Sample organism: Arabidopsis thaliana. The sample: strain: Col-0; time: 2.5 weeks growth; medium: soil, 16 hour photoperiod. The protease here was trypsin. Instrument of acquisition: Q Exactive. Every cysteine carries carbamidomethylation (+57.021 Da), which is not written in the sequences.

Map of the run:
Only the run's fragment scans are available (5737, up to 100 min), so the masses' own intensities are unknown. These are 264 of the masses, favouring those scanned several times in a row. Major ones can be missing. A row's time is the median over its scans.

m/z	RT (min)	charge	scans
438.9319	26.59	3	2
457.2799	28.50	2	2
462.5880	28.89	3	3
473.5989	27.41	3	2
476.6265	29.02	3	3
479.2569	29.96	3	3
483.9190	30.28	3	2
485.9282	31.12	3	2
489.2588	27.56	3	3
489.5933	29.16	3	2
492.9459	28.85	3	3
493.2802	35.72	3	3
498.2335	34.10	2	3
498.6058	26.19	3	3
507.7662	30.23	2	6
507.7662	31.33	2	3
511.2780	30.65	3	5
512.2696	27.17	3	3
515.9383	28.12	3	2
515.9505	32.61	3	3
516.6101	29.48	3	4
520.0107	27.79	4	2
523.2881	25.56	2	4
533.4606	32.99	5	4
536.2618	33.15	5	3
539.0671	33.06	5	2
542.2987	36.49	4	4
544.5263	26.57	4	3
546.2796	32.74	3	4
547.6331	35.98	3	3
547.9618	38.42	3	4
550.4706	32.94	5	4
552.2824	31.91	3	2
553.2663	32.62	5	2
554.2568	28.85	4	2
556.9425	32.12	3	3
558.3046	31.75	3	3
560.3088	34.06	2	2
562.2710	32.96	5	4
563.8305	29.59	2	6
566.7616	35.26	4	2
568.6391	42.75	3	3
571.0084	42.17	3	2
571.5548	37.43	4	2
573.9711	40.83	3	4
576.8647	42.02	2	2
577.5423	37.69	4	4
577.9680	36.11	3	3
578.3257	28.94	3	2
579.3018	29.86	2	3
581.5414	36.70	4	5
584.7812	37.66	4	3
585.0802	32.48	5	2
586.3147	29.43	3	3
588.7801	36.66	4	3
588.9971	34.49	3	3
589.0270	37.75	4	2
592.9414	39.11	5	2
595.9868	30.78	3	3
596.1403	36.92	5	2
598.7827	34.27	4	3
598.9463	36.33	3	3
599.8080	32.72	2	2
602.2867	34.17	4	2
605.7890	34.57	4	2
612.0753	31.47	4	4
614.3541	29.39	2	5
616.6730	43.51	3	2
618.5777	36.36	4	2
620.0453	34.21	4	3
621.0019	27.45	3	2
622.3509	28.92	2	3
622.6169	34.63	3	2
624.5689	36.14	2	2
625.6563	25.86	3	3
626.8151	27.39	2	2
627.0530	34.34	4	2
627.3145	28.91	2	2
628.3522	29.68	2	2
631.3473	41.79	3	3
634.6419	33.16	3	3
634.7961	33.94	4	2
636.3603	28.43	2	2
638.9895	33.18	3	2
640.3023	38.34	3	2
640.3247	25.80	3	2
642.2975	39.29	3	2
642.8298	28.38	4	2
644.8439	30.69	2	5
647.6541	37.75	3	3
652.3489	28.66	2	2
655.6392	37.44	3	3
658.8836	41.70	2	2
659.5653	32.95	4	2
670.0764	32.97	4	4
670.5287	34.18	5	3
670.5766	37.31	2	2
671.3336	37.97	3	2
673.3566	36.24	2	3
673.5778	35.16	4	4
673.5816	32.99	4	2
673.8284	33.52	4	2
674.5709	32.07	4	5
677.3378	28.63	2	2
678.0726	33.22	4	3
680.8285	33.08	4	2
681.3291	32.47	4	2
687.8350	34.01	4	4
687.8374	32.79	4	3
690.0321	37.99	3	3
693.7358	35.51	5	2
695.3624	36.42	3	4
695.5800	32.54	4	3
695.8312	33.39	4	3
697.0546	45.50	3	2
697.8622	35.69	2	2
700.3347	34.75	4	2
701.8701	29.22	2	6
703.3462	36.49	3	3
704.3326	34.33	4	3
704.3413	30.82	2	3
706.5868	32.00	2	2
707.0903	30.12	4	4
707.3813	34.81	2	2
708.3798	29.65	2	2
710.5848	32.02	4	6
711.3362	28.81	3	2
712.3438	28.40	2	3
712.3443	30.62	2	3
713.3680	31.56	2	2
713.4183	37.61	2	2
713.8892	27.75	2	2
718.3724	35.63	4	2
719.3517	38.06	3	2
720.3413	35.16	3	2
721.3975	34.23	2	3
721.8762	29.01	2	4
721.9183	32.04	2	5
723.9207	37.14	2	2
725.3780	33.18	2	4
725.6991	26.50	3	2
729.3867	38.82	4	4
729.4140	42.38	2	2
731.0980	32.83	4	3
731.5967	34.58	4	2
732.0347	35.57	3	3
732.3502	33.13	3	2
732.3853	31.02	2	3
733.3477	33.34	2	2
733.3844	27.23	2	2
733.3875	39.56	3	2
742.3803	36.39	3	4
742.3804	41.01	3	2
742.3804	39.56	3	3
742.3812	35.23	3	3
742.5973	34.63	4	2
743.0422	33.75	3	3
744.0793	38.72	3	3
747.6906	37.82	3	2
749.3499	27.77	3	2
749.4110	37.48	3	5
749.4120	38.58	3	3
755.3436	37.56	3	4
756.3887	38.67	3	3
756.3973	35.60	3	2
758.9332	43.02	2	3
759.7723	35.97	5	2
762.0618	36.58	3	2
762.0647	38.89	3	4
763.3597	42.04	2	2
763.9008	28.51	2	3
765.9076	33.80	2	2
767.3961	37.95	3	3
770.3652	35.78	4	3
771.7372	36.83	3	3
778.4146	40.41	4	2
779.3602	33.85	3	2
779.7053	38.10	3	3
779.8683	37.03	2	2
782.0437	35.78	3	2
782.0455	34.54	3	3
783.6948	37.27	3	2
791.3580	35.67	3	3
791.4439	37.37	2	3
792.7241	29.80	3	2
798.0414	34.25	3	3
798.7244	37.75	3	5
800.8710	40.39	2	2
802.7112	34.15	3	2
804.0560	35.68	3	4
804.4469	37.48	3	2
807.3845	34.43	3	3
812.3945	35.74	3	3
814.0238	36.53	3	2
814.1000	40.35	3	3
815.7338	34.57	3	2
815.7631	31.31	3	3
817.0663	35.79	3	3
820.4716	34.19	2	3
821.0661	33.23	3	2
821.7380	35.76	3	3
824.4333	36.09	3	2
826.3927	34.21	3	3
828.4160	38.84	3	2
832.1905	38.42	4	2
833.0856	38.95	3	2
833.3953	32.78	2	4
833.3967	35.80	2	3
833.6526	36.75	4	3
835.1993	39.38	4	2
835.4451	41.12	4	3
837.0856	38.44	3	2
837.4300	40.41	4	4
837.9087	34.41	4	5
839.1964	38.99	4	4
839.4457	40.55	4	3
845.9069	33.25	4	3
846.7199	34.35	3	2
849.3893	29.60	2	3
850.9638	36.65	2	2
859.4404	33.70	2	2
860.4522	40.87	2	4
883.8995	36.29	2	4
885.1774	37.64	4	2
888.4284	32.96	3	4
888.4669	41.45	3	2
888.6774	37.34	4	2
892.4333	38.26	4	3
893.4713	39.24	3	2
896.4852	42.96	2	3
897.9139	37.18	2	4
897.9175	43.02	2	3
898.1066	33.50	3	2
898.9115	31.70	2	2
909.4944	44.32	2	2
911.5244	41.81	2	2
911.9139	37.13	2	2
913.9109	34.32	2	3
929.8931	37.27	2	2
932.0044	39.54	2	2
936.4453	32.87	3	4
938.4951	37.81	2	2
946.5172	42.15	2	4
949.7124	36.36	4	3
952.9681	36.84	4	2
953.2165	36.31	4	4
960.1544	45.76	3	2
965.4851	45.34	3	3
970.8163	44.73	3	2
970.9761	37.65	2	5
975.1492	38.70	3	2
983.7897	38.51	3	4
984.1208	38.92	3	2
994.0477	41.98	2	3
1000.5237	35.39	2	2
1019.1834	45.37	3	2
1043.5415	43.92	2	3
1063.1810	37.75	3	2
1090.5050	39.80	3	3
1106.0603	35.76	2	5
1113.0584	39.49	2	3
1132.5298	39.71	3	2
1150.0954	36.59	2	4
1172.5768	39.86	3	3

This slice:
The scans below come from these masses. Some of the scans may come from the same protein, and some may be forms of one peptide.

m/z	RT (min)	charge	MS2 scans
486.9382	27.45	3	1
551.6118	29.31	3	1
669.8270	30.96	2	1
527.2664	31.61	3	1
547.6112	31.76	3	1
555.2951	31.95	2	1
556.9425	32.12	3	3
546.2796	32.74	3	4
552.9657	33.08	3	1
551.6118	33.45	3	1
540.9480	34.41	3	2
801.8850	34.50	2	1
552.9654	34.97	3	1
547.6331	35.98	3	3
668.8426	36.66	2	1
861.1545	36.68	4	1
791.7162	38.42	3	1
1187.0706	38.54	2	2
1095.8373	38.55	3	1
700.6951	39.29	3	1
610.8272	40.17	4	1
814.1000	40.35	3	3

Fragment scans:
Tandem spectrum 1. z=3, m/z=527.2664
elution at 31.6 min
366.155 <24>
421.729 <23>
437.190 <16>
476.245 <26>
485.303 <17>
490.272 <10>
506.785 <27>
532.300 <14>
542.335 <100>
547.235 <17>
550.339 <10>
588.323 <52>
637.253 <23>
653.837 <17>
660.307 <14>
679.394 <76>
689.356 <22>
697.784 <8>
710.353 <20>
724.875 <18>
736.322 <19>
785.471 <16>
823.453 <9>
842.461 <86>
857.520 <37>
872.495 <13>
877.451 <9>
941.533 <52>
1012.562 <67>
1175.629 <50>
Explained peaks: y5 (485.303), y6 +G (542.335), y7 +H (679.394), y8 +Y (842.461), y8^2 (421.729), y9 +V (941.533), y10 +A (1012.562), y10^2 (506.785), y11 +Y (1175.629), y11^2 (588.323), y12^2 +M (653.837), y13^2 +A (689.356), y14^2 +A (724.875), internal-AAMY (437.190)
Match: MAAMYAVYHGPAGLK (confidence 99%)

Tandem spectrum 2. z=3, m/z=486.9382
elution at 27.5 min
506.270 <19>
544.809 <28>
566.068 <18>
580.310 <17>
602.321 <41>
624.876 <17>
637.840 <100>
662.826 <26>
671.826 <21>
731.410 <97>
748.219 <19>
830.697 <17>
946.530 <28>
Explained peaks: y6 (731.410), y8 +SK (946.530), y10^2 +AA (544.809), y11^2 +D (602.321), y12^2 +A (637.840)
Match: AIADAASKSEINLR (confidence 90%)

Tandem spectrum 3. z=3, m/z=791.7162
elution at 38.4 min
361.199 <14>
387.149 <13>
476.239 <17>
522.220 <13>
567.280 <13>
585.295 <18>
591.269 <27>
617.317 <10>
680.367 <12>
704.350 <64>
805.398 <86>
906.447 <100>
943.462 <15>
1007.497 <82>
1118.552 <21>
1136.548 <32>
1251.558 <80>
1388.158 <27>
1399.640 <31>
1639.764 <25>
Explained peaks: y4 (476.239), y5 +D (591.269), y6 +L (704.350), y7 +T (805.398), y8 +T (906.447), y9 +T (1007.497), y10 +E (1136.548), y11 +D (1251.558), y15-H2O (1639.764), b6-H2O (585.295)
Match: VVDSTTITASFDETTTLDDVDK (confidence 90%)

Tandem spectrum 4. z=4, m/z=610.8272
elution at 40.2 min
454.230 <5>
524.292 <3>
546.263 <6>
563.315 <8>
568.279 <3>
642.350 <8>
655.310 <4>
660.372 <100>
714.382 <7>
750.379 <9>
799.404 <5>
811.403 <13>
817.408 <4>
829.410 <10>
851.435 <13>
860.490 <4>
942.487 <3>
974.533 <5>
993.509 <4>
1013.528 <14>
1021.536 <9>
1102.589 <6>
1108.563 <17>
Explained peaks: y5 (563.315), y6 +P (660.372), y8 +SI (860.490), y9 +N (974.533), y10 +Q (1102.589), y13^2 +PEV (714.382), b8 (829.410), b9 +L (942.487), b10 +A (1013.528), y6-H2O (642.350), b5-H2O (524.292), b8-H2O (811.403), internal-PEVQ (454.230), internal-PEVQN (568.279), internal-PEVQNS (655.310)
Match: PVPFTAESLAPEVQNSIPSSLTR (confidence 90%)

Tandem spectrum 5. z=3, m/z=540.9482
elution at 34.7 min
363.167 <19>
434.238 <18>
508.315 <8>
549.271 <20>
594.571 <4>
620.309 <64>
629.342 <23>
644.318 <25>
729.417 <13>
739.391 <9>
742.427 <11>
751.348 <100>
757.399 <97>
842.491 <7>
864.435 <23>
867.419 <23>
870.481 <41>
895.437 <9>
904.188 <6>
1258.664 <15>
Explained peaks: y3 +TWK (434.238), y4 +D (549.271), y5 +A (620.309), y6 +M (751.348), y7 +L (864.435), y11 (1258.664), b7 (644.318), b8 +L (757.399), b9 +L (870.481), b8-H2O (739.391), a9 (842.491), internal-PPSLL (508.315), internal-PHPPSL (629.342)
Match: GAPHPPSLLMADTWK (confidence 99%)

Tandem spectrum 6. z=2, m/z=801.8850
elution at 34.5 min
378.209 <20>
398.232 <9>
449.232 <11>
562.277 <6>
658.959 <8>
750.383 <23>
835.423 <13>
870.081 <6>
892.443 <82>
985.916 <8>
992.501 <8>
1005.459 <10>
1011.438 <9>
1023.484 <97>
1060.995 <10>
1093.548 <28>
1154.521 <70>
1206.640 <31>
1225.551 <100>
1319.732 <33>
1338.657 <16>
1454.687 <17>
Explained peaks: y9 (835.423), y10 +G (892.443), y11 +M (1023.484), y12 +M (1154.521), y13 +A (1225.551), y14 +I (1338.657), b3 +TYI (378.209), b4 +A (449.232), y11-H2O (1005.459), b5-H2O (562.277)
Match: TYIAMMGSGGLTDASK (confidence 90%)

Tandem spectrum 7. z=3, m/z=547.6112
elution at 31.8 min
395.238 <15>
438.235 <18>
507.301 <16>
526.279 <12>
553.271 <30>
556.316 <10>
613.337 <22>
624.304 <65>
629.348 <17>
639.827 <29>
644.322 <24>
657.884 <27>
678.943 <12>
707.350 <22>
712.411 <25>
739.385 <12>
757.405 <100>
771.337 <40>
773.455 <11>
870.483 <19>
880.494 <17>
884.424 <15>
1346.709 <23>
Against scan 5, the neutral mass is about 19.99 Da heavier. Recurring here: that scan's b7, b8 and b9. Moved by the same mass: scan 5's y6 to 771.337, y7 to 884.424.
Explained peaks: y3 +TW(kyn)K (438.235), y4 +D (553.271), y5 +A (624.304), y6 +M(ox) (771.337), y7 +L (884.424), y11^2 (639.827), b7 (644.322), b8 +L (757.405), b9 +L (870.483), b8-H2O (739.385), precursor-CH4SO^3 (526.279), internal-PHPPSL (629.348)
Match: GAPHPPSLLM(ox)ADTW(kyn)K (confidence 85%)

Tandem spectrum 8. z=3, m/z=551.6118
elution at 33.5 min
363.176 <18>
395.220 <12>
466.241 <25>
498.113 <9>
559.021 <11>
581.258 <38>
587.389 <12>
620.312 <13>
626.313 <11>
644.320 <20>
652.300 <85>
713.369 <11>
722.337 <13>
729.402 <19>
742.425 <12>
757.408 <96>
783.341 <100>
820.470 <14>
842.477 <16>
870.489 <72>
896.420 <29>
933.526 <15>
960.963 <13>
Explained peaks: y3 +TW(diox)K (466.241), y4 +D (581.258), y5 +A (652.300), y6 +M (783.341), y7 +L (896.420), b4 (363.176), b7 +PPS (644.320), b8 +L (757.408), b9 +L (870.489), b7-H2O (626.313)
Match: GAPHPPSLLMADTW(diox)K (confidence 40%)

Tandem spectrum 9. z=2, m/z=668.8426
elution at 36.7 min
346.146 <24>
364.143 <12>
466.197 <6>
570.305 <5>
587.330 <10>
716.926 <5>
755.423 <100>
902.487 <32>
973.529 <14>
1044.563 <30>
Explained peaks: y4 (587.330), y6 +PA (755.423), y7 +F (902.487), y8 +A (973.529), y9 +A (1044.563), y4-NH3 (570.305), b3-H2O (346.146)
Match: EYAAFPAPW(ox)LR (confidence 60%); or EYAAFPAP(ox)WLR (confidence 15%)
Localization is not certain.

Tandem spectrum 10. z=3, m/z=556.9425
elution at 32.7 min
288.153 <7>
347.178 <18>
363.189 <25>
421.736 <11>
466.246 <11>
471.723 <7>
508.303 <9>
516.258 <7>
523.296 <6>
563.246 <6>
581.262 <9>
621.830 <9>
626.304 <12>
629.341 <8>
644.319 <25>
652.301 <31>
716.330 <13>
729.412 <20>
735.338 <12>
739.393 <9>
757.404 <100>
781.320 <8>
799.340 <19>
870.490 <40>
Explained peaks: y4 (581.262), y5 +A (652.301), y6 +M(ox) (799.340), b7 (644.319), b8 +L (757.404), b9 +L (870.490), y4-H2O (563.246), y6-CH4SO (735.338), y6-H2O (781.320), b7-H2O (626.304), b8-H2O (739.393), a8 (729.412), internal-PHPPS (516.258), internal-PSLLM(ox)A (629.341)
Match: GAPHPPSLLM(ox)ADTW(diox)K (confidence 40%)

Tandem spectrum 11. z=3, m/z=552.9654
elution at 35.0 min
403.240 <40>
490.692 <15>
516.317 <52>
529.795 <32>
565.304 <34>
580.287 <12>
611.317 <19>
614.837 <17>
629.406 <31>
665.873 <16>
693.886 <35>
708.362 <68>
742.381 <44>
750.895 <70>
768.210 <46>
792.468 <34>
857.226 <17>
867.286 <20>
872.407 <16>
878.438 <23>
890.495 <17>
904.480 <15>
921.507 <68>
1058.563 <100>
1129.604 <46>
Explained peaks: no ion series assigned
Match: unknown

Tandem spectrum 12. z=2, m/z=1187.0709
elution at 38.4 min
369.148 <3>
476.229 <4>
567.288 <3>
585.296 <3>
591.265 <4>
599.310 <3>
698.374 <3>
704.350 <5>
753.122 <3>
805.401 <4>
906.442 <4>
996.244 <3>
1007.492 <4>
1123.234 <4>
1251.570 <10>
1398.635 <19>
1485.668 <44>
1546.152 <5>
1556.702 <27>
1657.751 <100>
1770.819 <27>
The same neutral mass as scan 3, in a different charge state and at about the same time. Shared peaks include scan 3's y5, y6, y7, y8, y9 and y11.
Explained peaks: y5 (591.265), y6 +L (704.350), y7 +T (805.401), y8 +T (906.442), y9 +T (1007.492), y11 +DE (1251.570), y12 +F (1398.635), y13 +S (1485.668), y14 +A (1556.702), y15 +T (1657.751), y16 +I (1770.819), b6-H2O (585.296), b7-H2O (698.374)
Match: VVDSTTITASFDETTTLDDVDK (confidence 99%)

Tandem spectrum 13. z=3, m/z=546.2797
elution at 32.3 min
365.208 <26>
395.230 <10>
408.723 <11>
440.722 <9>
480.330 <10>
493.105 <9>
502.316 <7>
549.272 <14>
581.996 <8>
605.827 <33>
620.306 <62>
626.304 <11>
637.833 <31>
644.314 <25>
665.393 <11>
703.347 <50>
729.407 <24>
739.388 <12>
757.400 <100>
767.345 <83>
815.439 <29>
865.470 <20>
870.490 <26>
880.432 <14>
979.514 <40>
Compared with scan 7, this peptide measures about 3.99 Da lighter. Shared peaks include that scan's b7, b8 and b9. Shifted by that mass, divided by the ion's charge: scan 7's y4 to 549.272, y5 to 620.306, y6 to 767.345, y7 to 880.432, y11^2 to 637.833.
Explained peaks: y4 (549.272), y5 +A (620.306), y6 +M(ox) (767.345), y7 +L (880.432), y7^2 (440.722), y11^2 (637.833), b7 (644.314), b8 +L (757.400), b9 +L (870.490), y6-CH4SO (703.347), y11-CH4SO^2 (605.827), b7-H2O (626.304), b8-H2O (739.388), a8 (729.407), internal-PPSL (395.230)
Match: GAPHPPSLLM(ox)ADTWK (confidence 90%)

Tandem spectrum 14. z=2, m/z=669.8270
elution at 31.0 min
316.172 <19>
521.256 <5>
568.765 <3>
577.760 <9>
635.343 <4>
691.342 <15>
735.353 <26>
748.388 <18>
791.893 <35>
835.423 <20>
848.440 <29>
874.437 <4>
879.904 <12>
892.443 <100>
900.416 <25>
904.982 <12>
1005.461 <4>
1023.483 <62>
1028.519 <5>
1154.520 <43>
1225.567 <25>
Against scan 6, this peptide measures about 264.12 Da lighter. Shared peaks include that scan's y9, y10, y11, y12 and y13.
Explained peaks: y5 (521.256), y8 +GGL (748.388), y9 +S (835.423), y10 +G (892.443), y11 +M (1023.483), y12 +M (1154.520), y12^2 (577.760), y13 +A (1225.567), b3 +IAM (316.172), y10-H2O (874.437), y11-H2O (1005.461), y12-H2O^2 (568.765)
Match: IAMMGSGGLTDASK (confidence 99%)

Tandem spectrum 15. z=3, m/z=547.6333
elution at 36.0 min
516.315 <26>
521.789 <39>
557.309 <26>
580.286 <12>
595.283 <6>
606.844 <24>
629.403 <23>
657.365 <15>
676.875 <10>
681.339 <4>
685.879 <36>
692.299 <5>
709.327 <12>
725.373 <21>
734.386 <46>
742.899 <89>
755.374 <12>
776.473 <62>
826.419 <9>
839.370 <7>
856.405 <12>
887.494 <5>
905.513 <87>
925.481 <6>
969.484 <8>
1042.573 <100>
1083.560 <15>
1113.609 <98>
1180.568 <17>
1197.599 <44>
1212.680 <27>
Explained peaks: y4 (516.315), y5 +I (629.403), y6 +F (776.473), y7 +E (905.513), y8 +H (1042.573), y8^2 (521.789), y9 +A (1113.609), y9^2 (557.309), y10 +V (1212.680), y10^2 (606.844), y11^2 +T (657.365), y12^2 +G (685.879), y13^2 +N (742.899), y7-H2O (887.494), y12-H2O^2 (676.875), y13-NH3^2 (734.386), b14-NH3^2 (725.373)
Match: GVNGTVAHEFIIDLR (confidence 99%)

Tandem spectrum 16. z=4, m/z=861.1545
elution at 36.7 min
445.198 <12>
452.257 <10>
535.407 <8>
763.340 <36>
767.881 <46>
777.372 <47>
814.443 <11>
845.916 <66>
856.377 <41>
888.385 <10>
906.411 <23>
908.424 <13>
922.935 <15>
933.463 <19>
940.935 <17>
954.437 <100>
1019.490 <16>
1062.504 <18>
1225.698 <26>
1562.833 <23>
Explained peaks: y7 (777.372), y8 +E (906.411), y9 +I (1019.490), y14^2 (767.881), b13^2 (763.340), b14^2 +W (856.377), b16^2 +PV (954.437), y8-H2O (888.385), y8-NH3^2 (445.198)
Match: RLM(diox)DYGFHGPTMSWPVP(ox)GTLMIEPTESESK (confidence 15%); or RLM(diox)DYGFHGPTMSWPVPGTLM(ox)IEPTESESK (confidence 10%); or RLMDYGFHGPTM(diox)SWPVPGTLM(ox)IEPTESESK (confidence 10%)
Localization is not certain.

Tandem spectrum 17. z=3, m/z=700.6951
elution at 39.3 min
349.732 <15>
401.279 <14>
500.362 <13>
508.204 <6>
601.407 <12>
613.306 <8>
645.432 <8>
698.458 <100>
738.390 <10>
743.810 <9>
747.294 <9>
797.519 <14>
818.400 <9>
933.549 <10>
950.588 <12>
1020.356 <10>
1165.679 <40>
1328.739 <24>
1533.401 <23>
Explained peaks: y4 (500.362), y5 +T (601.407), y6 +P (698.458), y6^2 (349.732), y7 +V (797.519), y8 +H(ox) (950.588), y10 +NT (1165.679), y11 +Y (1328.739), y8-NH3 (933.549)
Match: SFIGM(ox)GYYNTH(ox)VPTVILR (confidence 40%)

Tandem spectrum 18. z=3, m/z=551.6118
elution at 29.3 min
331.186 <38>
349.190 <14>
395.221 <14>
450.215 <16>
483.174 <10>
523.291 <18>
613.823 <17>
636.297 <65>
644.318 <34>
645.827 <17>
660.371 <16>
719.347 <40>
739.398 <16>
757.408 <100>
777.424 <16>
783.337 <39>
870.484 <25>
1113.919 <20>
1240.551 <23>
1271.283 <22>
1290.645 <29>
Explained peaks: y2 +W(ox)K (349.190), y5 +ADT (636.297), y6 +M(ox) (783.337), y11 (1290.645), y11^2 (645.827), b7 (644.318), b8 +L (757.408), b9 +L (870.484), y11-CH4SO^2 (613.823), b8-H2O (739.398)
Match: GAPHPPSLLM(ox)ADTW(ox)K (confidence 40%)

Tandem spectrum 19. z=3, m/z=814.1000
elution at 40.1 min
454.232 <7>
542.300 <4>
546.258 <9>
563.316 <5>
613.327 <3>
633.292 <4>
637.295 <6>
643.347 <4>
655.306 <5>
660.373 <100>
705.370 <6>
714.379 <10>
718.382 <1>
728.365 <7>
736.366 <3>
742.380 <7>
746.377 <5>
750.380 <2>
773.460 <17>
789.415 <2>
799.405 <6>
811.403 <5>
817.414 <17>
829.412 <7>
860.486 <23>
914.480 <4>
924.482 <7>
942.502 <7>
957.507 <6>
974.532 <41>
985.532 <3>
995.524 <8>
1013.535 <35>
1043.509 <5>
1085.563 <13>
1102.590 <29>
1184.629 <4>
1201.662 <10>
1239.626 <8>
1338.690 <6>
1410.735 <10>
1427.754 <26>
Same neutral mass as scan 4, at another charge and at about the same time. Recurring here: scan 4's b9, b10, y5, y6, y8, y9, y10 and y13^2.
Explained peaks: y5 (563.316), y6 +P (660.373), y7 +I (773.460), y8 +S (860.486), y9 +N (974.532), y10 +Q (1102.590), y11 +V (1201.662), y13 +PE (1427.754), y13^2 (714.379), y17^2 (914.480), b5 (542.300), b7 +AE (742.380), b8 +S (829.412), b9 +L (942.502), b10 +A (1013.535), b12 +PE (1239.626), b13 +V (1338.690), y6-NH3 (643.347), y9-NH3 (957.507), y10-NH3 (1085.563), y11-NH3 (1184.629), y13-NH3 (1410.735), y13-H2O^2 (705.370), b8-H2O (811.403), b9-H2O (924.482), b10-H2O (995.524), internal-PEVQ (454.232), internal-PFTAE (546.258), internal-PFTAES (633.292), internal-PEVQNS (655.306)
Match: PVPFTAESLAPEVQNSIPSSLTR (confidence 99%)

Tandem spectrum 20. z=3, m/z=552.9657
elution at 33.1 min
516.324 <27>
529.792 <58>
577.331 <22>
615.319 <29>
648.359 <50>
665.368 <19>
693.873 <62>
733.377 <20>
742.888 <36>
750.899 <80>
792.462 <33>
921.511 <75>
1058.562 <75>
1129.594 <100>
Explained peaks: no ion series assigned
Match: no confident match

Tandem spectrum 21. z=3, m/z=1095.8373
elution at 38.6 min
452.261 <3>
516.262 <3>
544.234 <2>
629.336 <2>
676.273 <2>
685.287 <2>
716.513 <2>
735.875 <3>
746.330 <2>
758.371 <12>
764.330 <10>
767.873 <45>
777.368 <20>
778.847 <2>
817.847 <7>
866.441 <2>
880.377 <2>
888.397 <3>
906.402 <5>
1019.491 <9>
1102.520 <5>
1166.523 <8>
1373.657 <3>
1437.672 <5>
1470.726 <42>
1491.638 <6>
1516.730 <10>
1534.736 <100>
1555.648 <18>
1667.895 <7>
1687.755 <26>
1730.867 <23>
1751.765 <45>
Explained peaks: y7 (777.368), y8 +E (906.402), y9 +I (1019.491), y10 +M(ox) (1166.523), y13 +GTL (1437.672), y14 +P (1534.736), y14^2 (767.873), y16 +PV (1730.867), b12^2 (685.287), b13 +W (1555.648), b15 +PV (1751.765), y8-H2O (888.397), y14-H2O (1516.730), y14-CH4SO^2 (735.875), b12-H2O^2 (676.273), b14-H2O^2 (817.847), internal-PGTLM(ox)I (629.336)
Match: LMDYGFHGPTM(diox)SWPVPGTLM(ox)IEPTESESK (confidence 20%); or LM(diox)DYGFHGPTMSWPVPGTLM(ox)IEPTESESK (confidence 10%); or LMDYGFHGPTMSW(diox)PVPGTLM(ox)IEPTESESK (confidence 5%)
Localization is not certain.

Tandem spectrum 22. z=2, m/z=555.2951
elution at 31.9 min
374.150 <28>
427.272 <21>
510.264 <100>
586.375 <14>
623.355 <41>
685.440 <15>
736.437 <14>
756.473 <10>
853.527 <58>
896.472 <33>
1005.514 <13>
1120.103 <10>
Explained peaks: y5 (510.264), y6 +I (623.355), y7 +I (736.437), y8 +C (896.472), b3 +NVC (374.150)
Match: NVCIIPVSAH (confidence 90%)

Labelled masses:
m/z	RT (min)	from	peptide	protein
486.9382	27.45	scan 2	AIADAASKSEINLR	GLDP1
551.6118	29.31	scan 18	GAPHPPSLLM(ox)ADTW(ox)K (only a guess)	GLDP1 (or a close relative), if the peptide is right
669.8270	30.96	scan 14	IAMMGSGGLTDASK	GLDP1 (or a close relative)
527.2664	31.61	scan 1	MAAMYAVYHGPAGLK	GLDP1
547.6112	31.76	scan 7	GAPHPPSLLM(ox)ADTW(kyn)K	GLDP1 (or a close relative)
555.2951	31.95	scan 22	NVCIIPVSAH	GLDP1 (or a close relative)
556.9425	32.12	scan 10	GAPHPPSLLM(ox)ADTW(diox)K (only a guess)	GLDP1 (or a close relative), if the peptide is right
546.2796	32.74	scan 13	GAPHPPSLLM(ox)ADTWK	GLDP1 (or a close relative)
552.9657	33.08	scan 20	unassigned	-
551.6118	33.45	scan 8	GAPHPPSLLMADTW(diox)K (only a guess)	GLDP1 (or a close relative), if the peptide is right
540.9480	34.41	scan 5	GAPHPPSLLMADTWK	GLDP1 (or a close relative)
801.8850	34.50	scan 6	TYIAMMGSGGLTDASK	GLDP1 (or a close relative)
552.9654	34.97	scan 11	unassigned	-
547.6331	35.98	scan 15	GVNGTVAHEFIIDLR	GLDP1 (or a close relative)
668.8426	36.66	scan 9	EYAAFPAPW(ox)LR (uncertain)	GLDP1 (or a close relative), if the peptide is right
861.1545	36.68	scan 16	RLM(diox)DYGFHGPTMSWPVP(ox)GTLMIEPTESESK (only a guess)	GLDP1 (or a close relative), if the peptide is right
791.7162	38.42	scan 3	VVDSTTITASFDETTTLDDVDK	GLDP1
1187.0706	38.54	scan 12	VVDSTTITASFDETTTLDDVDK	GLDP1
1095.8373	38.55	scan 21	LMDYGFHGPTM(diox)SWPVPGTLM(ox)IEPTESESK (only a guess)	GLDP1 (or a close relative), if the peptide is right
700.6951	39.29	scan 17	SFIGM(ox)GYYNTH(ox)VPTVILR (only a guess)	GLDP1, if the peptide is right
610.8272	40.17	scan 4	PVPFTAESLAPEVQNSIPSSLTR	GLDP1
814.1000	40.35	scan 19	PVPFTAESLAPEVQNSIPSSLTR	GLDP1

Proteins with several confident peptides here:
- Scans 1, 2, 3, 4, 5, 6, 7, 12, 13, 14, 15, 19 and 22: 9 peptides of Glycine dehydrogenase (decarboxylating) 1, mitochondrial (GLDP1, Q94B78). These scans cover residues 411-425, 468-503, 513-535, 662-671, 839-854, 877-891 and 970-984 of its 1037 residues. 5 of the peptides could also come from a close relative. Scans 8, 9, 10, 16, 17, 18 and 21 may belong here too.